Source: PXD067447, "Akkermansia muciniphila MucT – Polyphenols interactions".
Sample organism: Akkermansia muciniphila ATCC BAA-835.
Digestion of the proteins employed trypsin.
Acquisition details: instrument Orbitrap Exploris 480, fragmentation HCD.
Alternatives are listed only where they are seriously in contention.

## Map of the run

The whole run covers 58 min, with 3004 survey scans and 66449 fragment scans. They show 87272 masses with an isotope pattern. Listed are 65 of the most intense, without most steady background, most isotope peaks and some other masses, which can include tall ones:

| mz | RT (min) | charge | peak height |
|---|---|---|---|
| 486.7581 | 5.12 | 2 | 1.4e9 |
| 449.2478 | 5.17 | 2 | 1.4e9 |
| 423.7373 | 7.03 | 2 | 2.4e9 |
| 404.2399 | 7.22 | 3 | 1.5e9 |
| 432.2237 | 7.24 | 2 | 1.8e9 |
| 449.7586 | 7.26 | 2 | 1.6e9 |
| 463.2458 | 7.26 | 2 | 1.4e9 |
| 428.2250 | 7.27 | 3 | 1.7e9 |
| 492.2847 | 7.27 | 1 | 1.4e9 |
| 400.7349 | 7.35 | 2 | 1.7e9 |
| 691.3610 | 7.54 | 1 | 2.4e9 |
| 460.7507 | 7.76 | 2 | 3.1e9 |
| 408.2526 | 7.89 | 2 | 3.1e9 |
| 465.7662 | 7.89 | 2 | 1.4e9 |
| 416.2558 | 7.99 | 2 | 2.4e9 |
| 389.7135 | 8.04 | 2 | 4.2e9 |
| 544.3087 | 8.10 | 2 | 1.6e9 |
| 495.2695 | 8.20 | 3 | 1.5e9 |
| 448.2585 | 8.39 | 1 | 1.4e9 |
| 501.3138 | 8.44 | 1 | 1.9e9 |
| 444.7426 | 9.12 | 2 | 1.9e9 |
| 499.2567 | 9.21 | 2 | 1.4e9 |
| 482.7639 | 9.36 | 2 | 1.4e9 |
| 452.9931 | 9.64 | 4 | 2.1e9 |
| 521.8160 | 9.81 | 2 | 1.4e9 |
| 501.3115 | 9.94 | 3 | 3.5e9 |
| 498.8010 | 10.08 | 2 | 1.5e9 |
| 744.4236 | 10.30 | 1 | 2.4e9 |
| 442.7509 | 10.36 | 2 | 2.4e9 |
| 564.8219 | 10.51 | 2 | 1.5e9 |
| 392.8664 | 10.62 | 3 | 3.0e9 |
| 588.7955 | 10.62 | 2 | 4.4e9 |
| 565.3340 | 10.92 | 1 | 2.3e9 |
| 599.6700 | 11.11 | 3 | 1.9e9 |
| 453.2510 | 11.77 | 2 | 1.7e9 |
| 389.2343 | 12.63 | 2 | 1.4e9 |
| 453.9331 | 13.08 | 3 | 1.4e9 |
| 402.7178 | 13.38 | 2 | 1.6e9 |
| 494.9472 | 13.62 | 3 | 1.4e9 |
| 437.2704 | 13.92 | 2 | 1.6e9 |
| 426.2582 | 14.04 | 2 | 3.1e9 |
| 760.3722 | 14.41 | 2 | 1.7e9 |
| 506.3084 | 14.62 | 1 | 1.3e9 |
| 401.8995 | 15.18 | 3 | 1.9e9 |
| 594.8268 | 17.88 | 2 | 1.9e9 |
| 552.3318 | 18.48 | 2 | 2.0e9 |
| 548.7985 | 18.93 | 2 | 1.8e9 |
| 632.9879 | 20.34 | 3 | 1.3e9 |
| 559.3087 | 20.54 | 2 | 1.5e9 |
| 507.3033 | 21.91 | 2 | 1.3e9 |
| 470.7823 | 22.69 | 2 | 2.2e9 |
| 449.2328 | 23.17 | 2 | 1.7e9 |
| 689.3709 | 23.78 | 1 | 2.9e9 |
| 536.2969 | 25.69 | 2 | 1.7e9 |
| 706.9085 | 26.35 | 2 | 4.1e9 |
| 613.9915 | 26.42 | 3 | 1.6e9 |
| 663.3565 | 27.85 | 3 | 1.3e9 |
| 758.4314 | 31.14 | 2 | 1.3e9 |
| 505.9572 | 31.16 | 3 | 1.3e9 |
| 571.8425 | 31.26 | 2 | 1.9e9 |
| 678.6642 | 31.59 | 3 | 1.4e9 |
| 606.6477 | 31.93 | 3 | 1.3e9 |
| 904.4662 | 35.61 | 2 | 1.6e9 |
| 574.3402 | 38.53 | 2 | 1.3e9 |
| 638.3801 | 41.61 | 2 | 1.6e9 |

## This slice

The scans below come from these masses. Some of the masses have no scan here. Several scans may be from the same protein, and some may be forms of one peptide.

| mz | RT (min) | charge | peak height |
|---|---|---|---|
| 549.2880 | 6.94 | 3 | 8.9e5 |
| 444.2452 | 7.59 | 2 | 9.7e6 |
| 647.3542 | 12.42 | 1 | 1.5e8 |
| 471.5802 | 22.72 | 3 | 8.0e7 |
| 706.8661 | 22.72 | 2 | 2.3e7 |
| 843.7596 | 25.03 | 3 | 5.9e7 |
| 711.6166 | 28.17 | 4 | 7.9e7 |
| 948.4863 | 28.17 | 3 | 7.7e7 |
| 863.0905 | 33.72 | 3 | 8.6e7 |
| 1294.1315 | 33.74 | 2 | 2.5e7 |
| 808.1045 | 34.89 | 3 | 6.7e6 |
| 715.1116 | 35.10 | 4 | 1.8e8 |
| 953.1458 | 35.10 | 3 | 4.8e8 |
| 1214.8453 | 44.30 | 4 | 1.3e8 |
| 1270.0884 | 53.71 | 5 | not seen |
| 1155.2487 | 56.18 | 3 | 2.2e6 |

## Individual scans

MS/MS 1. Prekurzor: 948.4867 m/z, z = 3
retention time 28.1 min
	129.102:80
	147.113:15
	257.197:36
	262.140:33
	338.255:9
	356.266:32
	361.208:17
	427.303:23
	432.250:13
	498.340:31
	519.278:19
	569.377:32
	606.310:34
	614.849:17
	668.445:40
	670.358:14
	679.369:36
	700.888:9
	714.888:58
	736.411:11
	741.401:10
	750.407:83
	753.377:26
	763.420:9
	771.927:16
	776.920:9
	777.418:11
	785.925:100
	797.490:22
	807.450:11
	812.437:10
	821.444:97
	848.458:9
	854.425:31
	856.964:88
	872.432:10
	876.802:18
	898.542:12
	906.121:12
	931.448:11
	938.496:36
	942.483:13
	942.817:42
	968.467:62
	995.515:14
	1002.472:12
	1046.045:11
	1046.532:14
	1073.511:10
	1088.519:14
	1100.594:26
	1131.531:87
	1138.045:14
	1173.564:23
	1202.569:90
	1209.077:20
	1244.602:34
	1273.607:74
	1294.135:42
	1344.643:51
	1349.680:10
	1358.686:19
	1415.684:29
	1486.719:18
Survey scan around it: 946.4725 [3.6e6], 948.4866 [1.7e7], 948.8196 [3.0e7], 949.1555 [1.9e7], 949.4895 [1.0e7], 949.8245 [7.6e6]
Peaks accounted for:
- y1 +K, 147.113
- y2 +D, 262.140
- y3 +V, 361.208
- y4 +A, 432.250
- y5 +S, 519.278
- y6 +S, 606.310
- y7 +F, 753.377
- y8 +T, 854.425
- y9 +N, 968.467
- y10 +Y, 1131.531
- y11 +A, 1202.569
- y12 +A, 1273.607
- y13 +A, 1344.643
- y14 +A, 1415.684
- y15 +A, 1486.719
- y17++ +KE, 872.432
- y22++, 1138.045
- y23++ +A, 1173.564
- y24++ +A, 1209.077
- y25++ +A, 1244.602
- y26++ +V, 1294.135
- b2 +KK, 257.197
- b2++, 129.102
- b3 +V, 356.266
- b4 +A, 427.303
- b5 +A, 498.340
- b6 +A, 569.377
- b7 +V, 668.445
- b8 +E, 797.490
- b9 +T, 898.542
- b11 +SD, 1100.594
- b12++ +K, 614.849
- b13++ +E, 679.369
- b14++ +A, 714.888
- b15++ +A, 750.407
- b16++ +A, 785.925
- b17++ +A, 821.444
- b18++ +A, 856.964
- b19++ +Y, 938.496
- b20++ +N, 995.515
- b21++ +T, 1046.045
- b3-H2O, 338.255
- b13-H2O++, 670.358
- b15-H2O++, 741.401
- b16-H2O++, 776.920
- b16-NH3++, 777.418
- b17-H2O++, 812.437
- prec-H2O+++, 942.483
- prec-NH3+++, 942.817
Sequence: KKVAAAVETSDKEAAAAAYNTFSSAVDK
Confidence: 99%
Source protein: Small ribosomal subunit protein bS20 (rpsT, B2UM23)

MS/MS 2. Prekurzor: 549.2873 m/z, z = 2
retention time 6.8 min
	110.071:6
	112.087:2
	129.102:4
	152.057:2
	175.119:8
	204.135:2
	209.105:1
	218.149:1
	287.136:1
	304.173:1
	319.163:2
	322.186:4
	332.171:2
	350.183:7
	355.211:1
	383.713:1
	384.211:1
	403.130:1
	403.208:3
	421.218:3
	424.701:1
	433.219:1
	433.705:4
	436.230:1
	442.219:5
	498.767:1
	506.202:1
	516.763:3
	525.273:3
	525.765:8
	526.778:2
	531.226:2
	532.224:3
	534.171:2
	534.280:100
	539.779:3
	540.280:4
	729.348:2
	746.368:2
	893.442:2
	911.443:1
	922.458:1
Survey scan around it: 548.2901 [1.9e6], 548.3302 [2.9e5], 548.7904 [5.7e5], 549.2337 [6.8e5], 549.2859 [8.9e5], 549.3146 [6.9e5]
Peaks accounted for: no ion series assigned
Sequence: no confident match

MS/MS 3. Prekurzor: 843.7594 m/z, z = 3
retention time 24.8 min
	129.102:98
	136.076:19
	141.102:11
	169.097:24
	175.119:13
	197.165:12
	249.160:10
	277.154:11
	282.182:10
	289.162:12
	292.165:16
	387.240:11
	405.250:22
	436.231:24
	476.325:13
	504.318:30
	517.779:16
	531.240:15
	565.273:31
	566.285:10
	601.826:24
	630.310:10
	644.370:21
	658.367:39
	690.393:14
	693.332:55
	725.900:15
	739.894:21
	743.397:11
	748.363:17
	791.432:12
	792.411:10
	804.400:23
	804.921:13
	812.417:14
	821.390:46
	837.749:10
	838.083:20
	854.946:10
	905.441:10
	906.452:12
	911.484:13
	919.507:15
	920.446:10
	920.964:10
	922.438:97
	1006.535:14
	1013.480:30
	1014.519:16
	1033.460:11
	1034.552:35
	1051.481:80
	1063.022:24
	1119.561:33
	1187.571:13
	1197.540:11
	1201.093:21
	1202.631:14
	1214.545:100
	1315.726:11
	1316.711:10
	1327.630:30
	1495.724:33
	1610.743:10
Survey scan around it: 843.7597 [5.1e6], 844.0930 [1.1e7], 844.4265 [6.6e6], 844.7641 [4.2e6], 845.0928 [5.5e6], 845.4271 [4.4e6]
Peaks accounted for:
- y1 +R, 175.119
- y2 +N, 289.162
- y3 +F, 436.231
- y4 +E, 565.273
- y5 +Q, 693.332
- y6 +Q, 821.390
- y7 +T, 922.438
- y8 +E, 1051.481
- y9 +Y, 1214.545
- y10 +L, 1327.630
- y12 +PA, 1495.724
- y12++, 748.363
- y13 +D, 1610.743
- y15++ +TK, 920.446
- y17++ +GE, 1013.480
- y18++ +V, 1063.022
- y19++ +L, 1119.561
- y20++ +Y, 1201.093
- b2 +KY, 292.165
- b3 +L, 405.250
- b4 +V, 504.318
- b7 +GET, 791.432
- b9 +KD, 1034.552
- b9++, 517.779
- b11++ +PA, 601.826
- b12 +L, 1315.726
- b12++, 658.367
- b13++ +Y, 739.894
- b15++ +ET, 854.946
- b3-H2O, 387.240
- a4, 476.325
- prec-H2O+++, 837.749
- prec-NH3+++, 838.083
- PA-CO internal, 141.102
- PA internal, 169.097
- YL-CO internal, 249.160
- YL internal, 277.154
- PAL internal, 282.182
- immonium Y, 136.076
Sequence: KYLVGETKDPALYETQQEFNR
Confidence: 99%
Source protein: DUF4381 domain-containing protein (Amuc_1779, B2UMP1)

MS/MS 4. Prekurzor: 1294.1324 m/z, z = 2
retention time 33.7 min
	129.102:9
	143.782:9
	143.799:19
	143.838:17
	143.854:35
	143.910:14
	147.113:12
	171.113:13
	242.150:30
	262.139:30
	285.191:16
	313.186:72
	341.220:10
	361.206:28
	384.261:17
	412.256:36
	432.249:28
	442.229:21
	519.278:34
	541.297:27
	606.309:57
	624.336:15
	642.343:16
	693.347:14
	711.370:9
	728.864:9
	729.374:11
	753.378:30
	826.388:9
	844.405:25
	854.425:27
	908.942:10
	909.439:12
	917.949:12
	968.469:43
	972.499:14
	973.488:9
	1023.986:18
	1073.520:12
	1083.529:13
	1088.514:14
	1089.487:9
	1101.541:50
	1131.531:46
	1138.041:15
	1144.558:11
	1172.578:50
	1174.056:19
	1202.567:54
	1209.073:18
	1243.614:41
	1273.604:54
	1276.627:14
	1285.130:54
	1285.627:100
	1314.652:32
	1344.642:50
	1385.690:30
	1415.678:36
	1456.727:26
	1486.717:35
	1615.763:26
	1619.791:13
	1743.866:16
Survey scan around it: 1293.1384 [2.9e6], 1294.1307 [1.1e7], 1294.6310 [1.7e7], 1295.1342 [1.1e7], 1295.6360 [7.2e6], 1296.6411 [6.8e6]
Against scan 1, the neutral mass is about 256.19 Da lighter. The peaks in common include scan 1's y10, y11, y12, y13, y14, y15, y22++ and y24++. Shifted by that mass: scan 1's b4 to 171.113 (b2 here), b5 to 242.150 (b3 here), b6 to 313.186 (b4 here), b7 to 412.256 (b5 here), b8 to 541.297 (b6 here).
Peaks accounted for:
- y1 +K, 147.113
- y2 +D, 262.139
- y3 +V, 361.206
- y4 +A, 432.249
- y5 +S, 519.278
- y6 +S, 606.309
- y7 +F, 753.378
- y8 +T, 854.425
- y9 +N, 968.469
- y10 +Y, 1131.531
- y11 +A, 1202.567
- y12 +A, 1273.604
- y13 +A, 1344.642
- y14 +A, 1415.678
- y15 +A, 1486.717
- y16 +E, 1615.763
- y17 +K, 1743.866
- y20++ +TSD, 1023.986
- y21++ +E, 1088.514
- y22++ +V, 1138.041
- y24++ +AA, 1209.073
- b2 +VA, 171.113
- b3 +A, 242.150
- b4 +A, 313.186
- b5 +V, 412.256
- b6 +E, 541.297
- b7 +T, 642.343
- b8 +S, 729.374
- b9 +D, 844.405
- b10 +K, 972.499
- b11 +E, 1101.541
- b12 +A, 1172.578
- b13 +A, 1243.614
- b14 +A, 1314.652
- b15 +A, 1385.690
- b15++, 693.347
- b16 +A, 1456.727
- b16++, 728.864
- b17 +Y, 1619.791
- b19++ +NT, 917.949
- y1-H2O, 129.102
- b7-H2O, 624.336
- b8-H2O, 711.370
- b9-H2O, 826.388
- b11-H2O, 1083.529
- b19-H2O++, 908.942
- b19-NH3++, 909.439
- a4, 285.191
- a5, 384.261
- prec-H2O++, 1285.130
- prec-H2O++ 13C, 1285.627
Sequence: VAAAVETSDKEAAAAAYNTFSSAVDK
Confidence: 99%
Source protein: Small ribosomal subunit protein bS20 (rpsT, B2UM23)

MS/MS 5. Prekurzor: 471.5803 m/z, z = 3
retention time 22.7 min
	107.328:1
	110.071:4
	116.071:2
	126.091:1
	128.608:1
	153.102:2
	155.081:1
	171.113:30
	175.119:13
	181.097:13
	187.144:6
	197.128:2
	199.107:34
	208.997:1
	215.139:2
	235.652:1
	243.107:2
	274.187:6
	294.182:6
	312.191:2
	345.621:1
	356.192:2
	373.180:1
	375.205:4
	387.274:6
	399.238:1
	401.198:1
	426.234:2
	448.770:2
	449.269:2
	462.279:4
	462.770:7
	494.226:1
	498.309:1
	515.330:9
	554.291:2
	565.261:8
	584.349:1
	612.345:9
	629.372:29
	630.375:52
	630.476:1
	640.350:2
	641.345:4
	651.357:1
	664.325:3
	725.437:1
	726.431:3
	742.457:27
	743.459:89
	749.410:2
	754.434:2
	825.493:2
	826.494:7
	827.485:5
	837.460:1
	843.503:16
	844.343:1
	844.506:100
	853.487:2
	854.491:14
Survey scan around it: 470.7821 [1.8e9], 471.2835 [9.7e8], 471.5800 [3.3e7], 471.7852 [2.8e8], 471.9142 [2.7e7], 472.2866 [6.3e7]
Peaks accounted for:
- y1 +R, 175.119
- y4 +GMM, 494.226
- y5 +A, 565.261
- y6 +V, 664.325
- y7++ +H, 401.198
- b6, 612.345
- b7 +H, 749.410
- b7++, 375.205
- b11++, 554.291
- a6, 584.349
- immonium H, 110.071
Sequence: RGGLVEHVAGMMR
Confidence: 90%
Source protein: Metal dependent phosphohydrolase (Amuc_0847, B2UQE5)
Looks chimeric with: PTINQLVR (2+), giving b2 199.107, y2 274.187, b3 312.191, y3 387.274, b4 426.234, y4 515.330, y5 629.372, y6 742.457, y7 843.503

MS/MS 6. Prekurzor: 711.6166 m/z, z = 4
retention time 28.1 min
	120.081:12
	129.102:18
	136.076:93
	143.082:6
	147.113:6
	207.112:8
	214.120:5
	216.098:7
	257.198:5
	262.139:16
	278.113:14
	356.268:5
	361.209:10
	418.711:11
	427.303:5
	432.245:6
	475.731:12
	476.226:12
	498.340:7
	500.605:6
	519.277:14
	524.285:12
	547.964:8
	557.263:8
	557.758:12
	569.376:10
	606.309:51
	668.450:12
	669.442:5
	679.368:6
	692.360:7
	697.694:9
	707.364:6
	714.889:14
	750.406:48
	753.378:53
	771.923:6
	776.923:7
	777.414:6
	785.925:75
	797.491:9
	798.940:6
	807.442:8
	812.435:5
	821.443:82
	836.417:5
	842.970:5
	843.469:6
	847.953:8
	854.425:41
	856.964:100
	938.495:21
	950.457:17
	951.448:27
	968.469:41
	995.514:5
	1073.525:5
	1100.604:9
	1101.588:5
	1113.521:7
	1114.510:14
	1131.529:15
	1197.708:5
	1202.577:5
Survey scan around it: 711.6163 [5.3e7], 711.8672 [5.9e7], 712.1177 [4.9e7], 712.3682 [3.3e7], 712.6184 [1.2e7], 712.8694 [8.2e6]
The same neutral mass as scan 1, at another charge and at about the same time. Shared peaks include that scan's y4, y5, y6, y7, y8, y9, y10 and y11.
Peaks accounted for:
- y1 +K, 147.113
- y2 +D, 262.139
- y3 +V, 361.209
- y4 +A, 432.245
- y5 +S, 519.277
- y6 +S, 606.309
- y7 +F, 753.378
- y8 +T, 854.425
- y9 +N, 968.469
- y10 +Y, 1131.529
- y11 +A, 1202.577
- b2 +KK, 257.198
- b2++, 129.102
- b3 +V, 356.268
- b4 +A, 427.303
- b5 +A, 498.340
- b6 +A, 569.376
- b7 +V, 668.450
- b8 +E, 797.491
- b11 +TSD, 1100.604
- b13++ +KE, 679.368
- b14++ +A, 714.889
- b15++ +A, 750.406
- b15+++, 500.605
- b16++ +A, 785.925
- b16+++, 524.285
- b17++ +A, 821.443
- b17+++, 547.964
- b18++ +A, 856.964
- b19++ +Y, 938.495
- b20++ +N, 995.514
- b21+++ +T, 697.694
- y8-H2O, 836.417
- y8-H2O++, 418.711
- y9-H2O, 950.457
- y9-NH3, 951.448
- y9-H2O++, 475.731
- y9-NH3++, 476.226
- y10-H2O, 1113.521
- y10-NH3, 1114.510
- y10-H2O++, 557.263
- y10-NH3++, 557.758
- b16-H2O++, 776.923
- b16-NH3++, 777.414
- b17-H2O++, 812.435
- b18-H2O++, 847.953
- prec-NH3++++, 707.364
- AA internal, 143.082
- AAA internal, 214.120
- NT internal, 216.098
- YN internal, 278.113
- immonium F, 120.081
- immonium Y, 136.076
Sequence: KKVAAAVETSDKEAAAAAYNTFSSAVDK
Confidence: 99%
Source protein: Small ribosomal subunit protein bS20 (rpsT, B2UM23)

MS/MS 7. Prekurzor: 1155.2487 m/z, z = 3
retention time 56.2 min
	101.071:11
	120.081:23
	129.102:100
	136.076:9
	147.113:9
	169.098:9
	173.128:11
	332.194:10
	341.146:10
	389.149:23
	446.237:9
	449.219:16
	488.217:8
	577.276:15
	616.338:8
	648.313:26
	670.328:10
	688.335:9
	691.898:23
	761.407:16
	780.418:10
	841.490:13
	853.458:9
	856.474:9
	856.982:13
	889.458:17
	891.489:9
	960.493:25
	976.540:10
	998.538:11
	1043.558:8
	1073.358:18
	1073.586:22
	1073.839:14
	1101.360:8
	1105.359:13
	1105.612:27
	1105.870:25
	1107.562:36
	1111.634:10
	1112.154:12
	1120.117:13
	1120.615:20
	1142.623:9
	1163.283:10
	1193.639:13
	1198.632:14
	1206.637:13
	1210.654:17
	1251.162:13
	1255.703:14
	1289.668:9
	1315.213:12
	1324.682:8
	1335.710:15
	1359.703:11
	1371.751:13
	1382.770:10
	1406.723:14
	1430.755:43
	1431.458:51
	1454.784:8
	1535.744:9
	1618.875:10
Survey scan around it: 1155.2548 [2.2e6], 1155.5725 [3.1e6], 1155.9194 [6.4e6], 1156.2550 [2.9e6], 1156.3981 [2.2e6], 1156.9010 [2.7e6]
Peaks accounted for:
- y1 +K, 147.113
- y4 +CAQ, 449.219
- y5 +Q, 577.276
- y6 +A, 648.313
- y7 +I, 761.407
- y8 +Q, 889.458
- y9 +A, 960.493
- y10 +F, 1107.562
- y11 +V, 1206.637
- y13 +AE, 1406.723
- y14 +E, 1535.744
- b3 +MEQ, 389.149
- b4 +V, 488.217
- b6 +SL, 688.335
- b12, 1359.703
- y1-H2O, 129.102
- b6-H2O, 670.328
- VFAQ internal, 446.237
- immonium Q, 101.071
- immonium F, 120.081
Sequence: MEQVSLMELGKLAAEGQLEAEVFAQIAQCAQK
Confidence: 50%
Could also be: MEQVSLMELGKLAAEGQIEAEVFAQIAQCAQK (prob. 50%)
Leucine and isoleucine cannot be told apart here.
Source protein: Metal dependent phosphohydrolase (Amuc_0847, B2UQE5)

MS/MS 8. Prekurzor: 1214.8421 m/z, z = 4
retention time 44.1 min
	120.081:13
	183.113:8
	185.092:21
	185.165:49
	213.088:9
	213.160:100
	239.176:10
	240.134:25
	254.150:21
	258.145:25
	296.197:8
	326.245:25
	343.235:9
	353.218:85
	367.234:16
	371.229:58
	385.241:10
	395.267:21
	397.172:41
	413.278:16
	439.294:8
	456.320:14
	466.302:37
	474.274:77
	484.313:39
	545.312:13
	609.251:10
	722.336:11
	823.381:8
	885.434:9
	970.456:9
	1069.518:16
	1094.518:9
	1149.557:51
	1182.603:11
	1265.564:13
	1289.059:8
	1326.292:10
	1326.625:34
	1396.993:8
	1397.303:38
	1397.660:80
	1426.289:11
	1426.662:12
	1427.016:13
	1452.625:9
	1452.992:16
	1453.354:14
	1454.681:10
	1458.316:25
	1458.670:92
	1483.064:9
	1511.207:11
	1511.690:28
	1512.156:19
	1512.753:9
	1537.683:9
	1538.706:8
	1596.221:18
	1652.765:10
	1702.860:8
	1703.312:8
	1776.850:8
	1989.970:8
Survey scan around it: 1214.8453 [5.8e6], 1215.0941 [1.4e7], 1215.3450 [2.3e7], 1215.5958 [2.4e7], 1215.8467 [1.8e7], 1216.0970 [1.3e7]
Peaks accounted for: no ion series assigned
Sequence: not identified

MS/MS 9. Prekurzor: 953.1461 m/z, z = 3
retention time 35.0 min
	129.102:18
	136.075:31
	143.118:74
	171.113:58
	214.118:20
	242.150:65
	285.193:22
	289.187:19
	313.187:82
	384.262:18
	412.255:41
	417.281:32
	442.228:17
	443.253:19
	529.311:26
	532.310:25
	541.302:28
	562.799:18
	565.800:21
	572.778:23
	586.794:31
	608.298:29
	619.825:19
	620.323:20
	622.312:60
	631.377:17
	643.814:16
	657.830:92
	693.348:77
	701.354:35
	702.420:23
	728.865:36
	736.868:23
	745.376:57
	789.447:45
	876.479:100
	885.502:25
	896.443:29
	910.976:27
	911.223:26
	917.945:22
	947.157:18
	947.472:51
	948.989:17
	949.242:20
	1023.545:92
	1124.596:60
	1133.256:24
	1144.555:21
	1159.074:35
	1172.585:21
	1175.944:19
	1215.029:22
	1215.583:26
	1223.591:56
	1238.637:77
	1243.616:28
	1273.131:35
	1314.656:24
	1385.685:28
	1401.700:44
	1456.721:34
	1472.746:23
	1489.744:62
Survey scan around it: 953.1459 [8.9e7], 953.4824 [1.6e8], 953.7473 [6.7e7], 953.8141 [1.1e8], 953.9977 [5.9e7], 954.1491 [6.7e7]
Compared with scan 4, the neutral mass is about 270.17 Da heavier. The peaks in common include that scan's b12, b13, b14, b15, b15++, b16, b16++ and b19++. Moved by the same mass: that scan's y1 to 417.281 (y4 here), y2 to 532.310 (y5 here), y3 to 631.377 (y6 here), y4 to 702.420 (y7 here), y5 to 789.447 (y8 here).
Peaks accounted for:
- y3 +AAK, 289.187
- y4 +K, 417.281
- y5 +D, 532.310
- y6 +V, 631.377
- y7 +A, 702.420
- y8 +S, 789.447
- y9 +S, 876.479
- y10 +F, 1023.545
- y11 +T, 1124.596
- y11++, 562.799
- y12 +N, 1238.637
- y12++, 619.825
- y13 +Y, 1401.700
- y13++, 701.354
- y14 +A, 1472.746
- y14++, 736.868
- y23++, 1159.074
- y24++ +E, 1223.591
- y25++ +V, 1273.131
- y27+++ +AA, 896.443
- b2 +VA, 171.113
- b3 +A, 242.150
- b4 +A, 313.187
- b5 +V, 412.255
- b6 +E, 541.302
- b12, 1172.585
- b12++, 586.794
- b13 +A, 1243.616
- b13++, 622.312
- b14 +A, 1314.656
- b14++, 657.830
- b15 +A, 1385.685
- b15++, 693.348
- b16 +A, 1456.721
- b16++, 728.865
- b19++ +YNT, 917.945
- y1-H2O, 129.102
- a2, 143.118
- a4, 285.193
- a5, 384.262
- prec-NH3+++, 947.472
- AAA internal, 214.118
- immonium Y, 136.075
- y12++ 13C, 620.323
Sequence: VAAAVETSDKEAAAAAYNTFSSAVDKAAK
Confidence: 99%
Source protein: Small ribosomal subunit protein bS20 (rpsT, B2UM23)

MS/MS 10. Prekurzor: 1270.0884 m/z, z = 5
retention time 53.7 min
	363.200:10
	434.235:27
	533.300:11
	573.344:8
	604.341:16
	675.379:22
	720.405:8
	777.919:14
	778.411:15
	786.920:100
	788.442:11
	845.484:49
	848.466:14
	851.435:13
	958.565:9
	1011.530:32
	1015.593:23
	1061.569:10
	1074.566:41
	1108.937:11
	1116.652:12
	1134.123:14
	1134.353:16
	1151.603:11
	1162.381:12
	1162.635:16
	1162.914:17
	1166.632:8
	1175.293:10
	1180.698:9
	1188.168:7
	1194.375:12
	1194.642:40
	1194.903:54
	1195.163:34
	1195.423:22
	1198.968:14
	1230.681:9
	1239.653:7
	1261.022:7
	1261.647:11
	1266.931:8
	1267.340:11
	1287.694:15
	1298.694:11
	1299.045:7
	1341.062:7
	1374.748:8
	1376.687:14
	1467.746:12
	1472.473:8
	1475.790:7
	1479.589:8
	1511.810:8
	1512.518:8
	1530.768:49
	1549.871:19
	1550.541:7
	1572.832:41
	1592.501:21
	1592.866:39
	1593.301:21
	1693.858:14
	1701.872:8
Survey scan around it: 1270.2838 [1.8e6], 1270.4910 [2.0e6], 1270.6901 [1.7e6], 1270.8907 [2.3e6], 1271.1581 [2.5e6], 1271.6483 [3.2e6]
Peaks accounted for: no ion series assigned
Sequence: no peptide assigned

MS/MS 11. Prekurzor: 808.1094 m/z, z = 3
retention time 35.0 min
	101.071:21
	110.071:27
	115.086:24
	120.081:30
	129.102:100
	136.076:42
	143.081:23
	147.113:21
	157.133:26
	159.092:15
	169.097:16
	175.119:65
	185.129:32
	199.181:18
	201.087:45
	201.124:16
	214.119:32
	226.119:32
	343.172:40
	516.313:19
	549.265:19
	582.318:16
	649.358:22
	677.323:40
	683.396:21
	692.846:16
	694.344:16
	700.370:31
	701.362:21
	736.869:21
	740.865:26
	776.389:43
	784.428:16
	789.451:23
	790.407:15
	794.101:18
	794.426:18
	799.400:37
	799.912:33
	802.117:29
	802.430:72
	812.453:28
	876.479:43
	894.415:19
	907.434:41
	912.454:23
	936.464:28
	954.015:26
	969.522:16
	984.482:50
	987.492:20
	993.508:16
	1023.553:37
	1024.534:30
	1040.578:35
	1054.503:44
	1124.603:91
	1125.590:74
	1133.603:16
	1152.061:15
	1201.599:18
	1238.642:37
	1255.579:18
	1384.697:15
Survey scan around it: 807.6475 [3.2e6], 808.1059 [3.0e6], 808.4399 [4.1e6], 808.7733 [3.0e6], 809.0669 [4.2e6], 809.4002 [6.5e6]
Peaks accounted for:
- y1 +R, 175.119
- y4 +LLD, 516.313
- y11++, 649.358
- y19++, 1040.578
- y21++ +AD, 1133.603
- b3 +RAD, 343.172
- b8, 812.453
- b11 +PSE, 1125.590
- b18++, 954.015
- b21++ +LLD, 1124.603
- prec-NH3+++, 802.430
- immonium Q, 101.071
Sequence: RADALTALPSELQAPTRDLLDR
Confidence: 85%
Source protein: DUF4381 domain-containing protein (Amuc_1779, B2UMP1)

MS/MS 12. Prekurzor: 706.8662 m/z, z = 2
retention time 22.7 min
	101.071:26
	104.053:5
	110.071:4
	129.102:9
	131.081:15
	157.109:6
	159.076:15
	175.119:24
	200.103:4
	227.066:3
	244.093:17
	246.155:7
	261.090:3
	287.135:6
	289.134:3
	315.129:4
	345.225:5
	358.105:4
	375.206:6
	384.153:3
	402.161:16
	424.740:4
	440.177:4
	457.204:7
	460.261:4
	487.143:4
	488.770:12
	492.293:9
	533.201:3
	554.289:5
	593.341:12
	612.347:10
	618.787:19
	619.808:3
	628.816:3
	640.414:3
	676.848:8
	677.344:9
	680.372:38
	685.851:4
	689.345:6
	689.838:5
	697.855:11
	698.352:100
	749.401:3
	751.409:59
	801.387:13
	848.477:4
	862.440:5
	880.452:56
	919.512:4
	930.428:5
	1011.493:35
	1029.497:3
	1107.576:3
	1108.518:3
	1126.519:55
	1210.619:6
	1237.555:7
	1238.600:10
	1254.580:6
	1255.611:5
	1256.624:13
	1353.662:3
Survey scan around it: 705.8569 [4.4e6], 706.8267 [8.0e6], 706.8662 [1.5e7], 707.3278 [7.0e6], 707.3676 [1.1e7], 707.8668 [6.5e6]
The same neutral mass as scan 5, in a different charge state and at about the same time. Shared peaks include scan 5's b6, b7, b7++, b11++ and y1.
Peaks accounted for:
- y1 +R, 175.119
- y7, 801.387
- y8 +E, 930.428
- y9 +V, 1029.497
- y12 +GGL, 1256.624
- y12++, 628.816
- b6, 612.347
- b7 +H, 749.401
- b7++, 375.206
- b8 +V, 848.477
- b8++, 424.740
- b9 +A, 919.512
- b9++, 460.261
- b10++ +G, 488.770
- b11 +M, 1107.576
- b11++, 554.289
- b12++ +M, 619.808
- y1-H2O, 157.109
- y2-NH3, 289.134
- y8-NH3++, 457.204
- y9-H2O, 1011.493
- prec-H2O++, 697.855
- prec-NH3++, 698.352
- immonium M, 104.053
- immonium H, 110.071
Sequence: RGGLVEHVAGMMR
Confidence: 99%
Source protein: Metal dependent phosphohydrolase (Amuc_0847, B2UQE5)
Looks chimeric with: SAQDMEASTFVAR (2+), giving b2 159.076, y2 246.155, b3 287.135, y3 345.225, b4 402.161, y4 492.293, b5 533.201, y5 593.341, y6 680.372, y7 751.409, y8 880.452, y10 1126.519, y11 1254.580

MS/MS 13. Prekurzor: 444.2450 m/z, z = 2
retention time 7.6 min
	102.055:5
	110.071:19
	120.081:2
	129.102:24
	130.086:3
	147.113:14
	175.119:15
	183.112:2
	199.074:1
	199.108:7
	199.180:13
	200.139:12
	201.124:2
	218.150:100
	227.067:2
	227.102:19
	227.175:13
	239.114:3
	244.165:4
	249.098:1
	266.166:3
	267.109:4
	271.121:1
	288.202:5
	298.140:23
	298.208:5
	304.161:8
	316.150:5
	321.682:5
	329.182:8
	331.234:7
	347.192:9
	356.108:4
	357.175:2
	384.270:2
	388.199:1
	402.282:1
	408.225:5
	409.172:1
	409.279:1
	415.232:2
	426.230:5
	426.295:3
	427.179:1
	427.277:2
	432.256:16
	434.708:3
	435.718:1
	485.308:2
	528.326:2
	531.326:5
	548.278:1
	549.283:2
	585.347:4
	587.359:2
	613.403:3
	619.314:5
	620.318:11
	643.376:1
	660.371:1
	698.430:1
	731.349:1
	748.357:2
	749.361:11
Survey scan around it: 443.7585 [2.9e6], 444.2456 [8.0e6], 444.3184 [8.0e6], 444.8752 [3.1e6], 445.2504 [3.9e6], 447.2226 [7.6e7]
Peaks accounted for: no ion series assigned
Sequence: none found

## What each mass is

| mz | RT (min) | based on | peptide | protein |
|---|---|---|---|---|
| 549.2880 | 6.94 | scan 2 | unlabelled | - |
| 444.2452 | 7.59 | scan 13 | unlabelled | - |
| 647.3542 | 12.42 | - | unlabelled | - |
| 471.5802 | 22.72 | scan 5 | RGGLVEHVAGMMR | Metal dependent phosphohydrolase (B2UQE5) |
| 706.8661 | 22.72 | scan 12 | RGGLVEHVAGMMR | Metal dependent phosphohydrolase (B2UQE5) |
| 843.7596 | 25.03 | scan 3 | KYLVGETKDPALYETQQEFNR | DUF4381 domain-containing protein (B2UMP1) |
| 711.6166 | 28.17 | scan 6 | KKVAAAVETSDKEAAAAAYNTFSSAVDK | rpsT |
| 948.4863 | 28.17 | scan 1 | KKVAAAVETSDKEAAAAAYNTFSSAVDK | rpsT |
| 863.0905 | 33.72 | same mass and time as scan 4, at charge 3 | VAAAVETSDKEAAAAAYNTFSSAVDK | rpsT |
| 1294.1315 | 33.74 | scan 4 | VAAAVETSDKEAAAAAYNTFSSAVDK | rpsT |
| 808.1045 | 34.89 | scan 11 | RADALTALPSELQAPTRDLLDR | DUF4381 domain-containing protein (B2UMP1) |
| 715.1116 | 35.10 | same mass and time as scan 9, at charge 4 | VAAAVETSDKEAAAAAYNTFSSAVDKAAK | rpsT |
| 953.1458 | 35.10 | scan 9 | VAAAVETSDKEAAAAAYNTFSSAVDKAAK | rpsT |
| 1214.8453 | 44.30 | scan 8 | unlabelled | - |
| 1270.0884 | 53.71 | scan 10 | unlabelled | - |
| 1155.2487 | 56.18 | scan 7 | MEQVSLMELGKLAAEGQLEAEVFAQIAQCAQK (I or L uncertain) | Metal dependent phosphohydrolase (B2UQE5) |

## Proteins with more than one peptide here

- Scans 1, 4, 6 and 9: 3 peptides of Small ribosomal subunit protein bS20 (rpsT, B2UM23). These scans cover residues 33-63 of its 87 residues.
- Scans 3 and 11: 2 peptides of DUF4381 domain-containing protein (Amuc_1779, B2UMP1). These scans cover residues 106-148 of its 204 residues.
- Scans 5, 7 and 12: 2 peptides of Metal dependent phosphohydrolase (Amuc_0847, B2UQE5). These scans cover residues 4-35 and 168-180 of its 354 residues.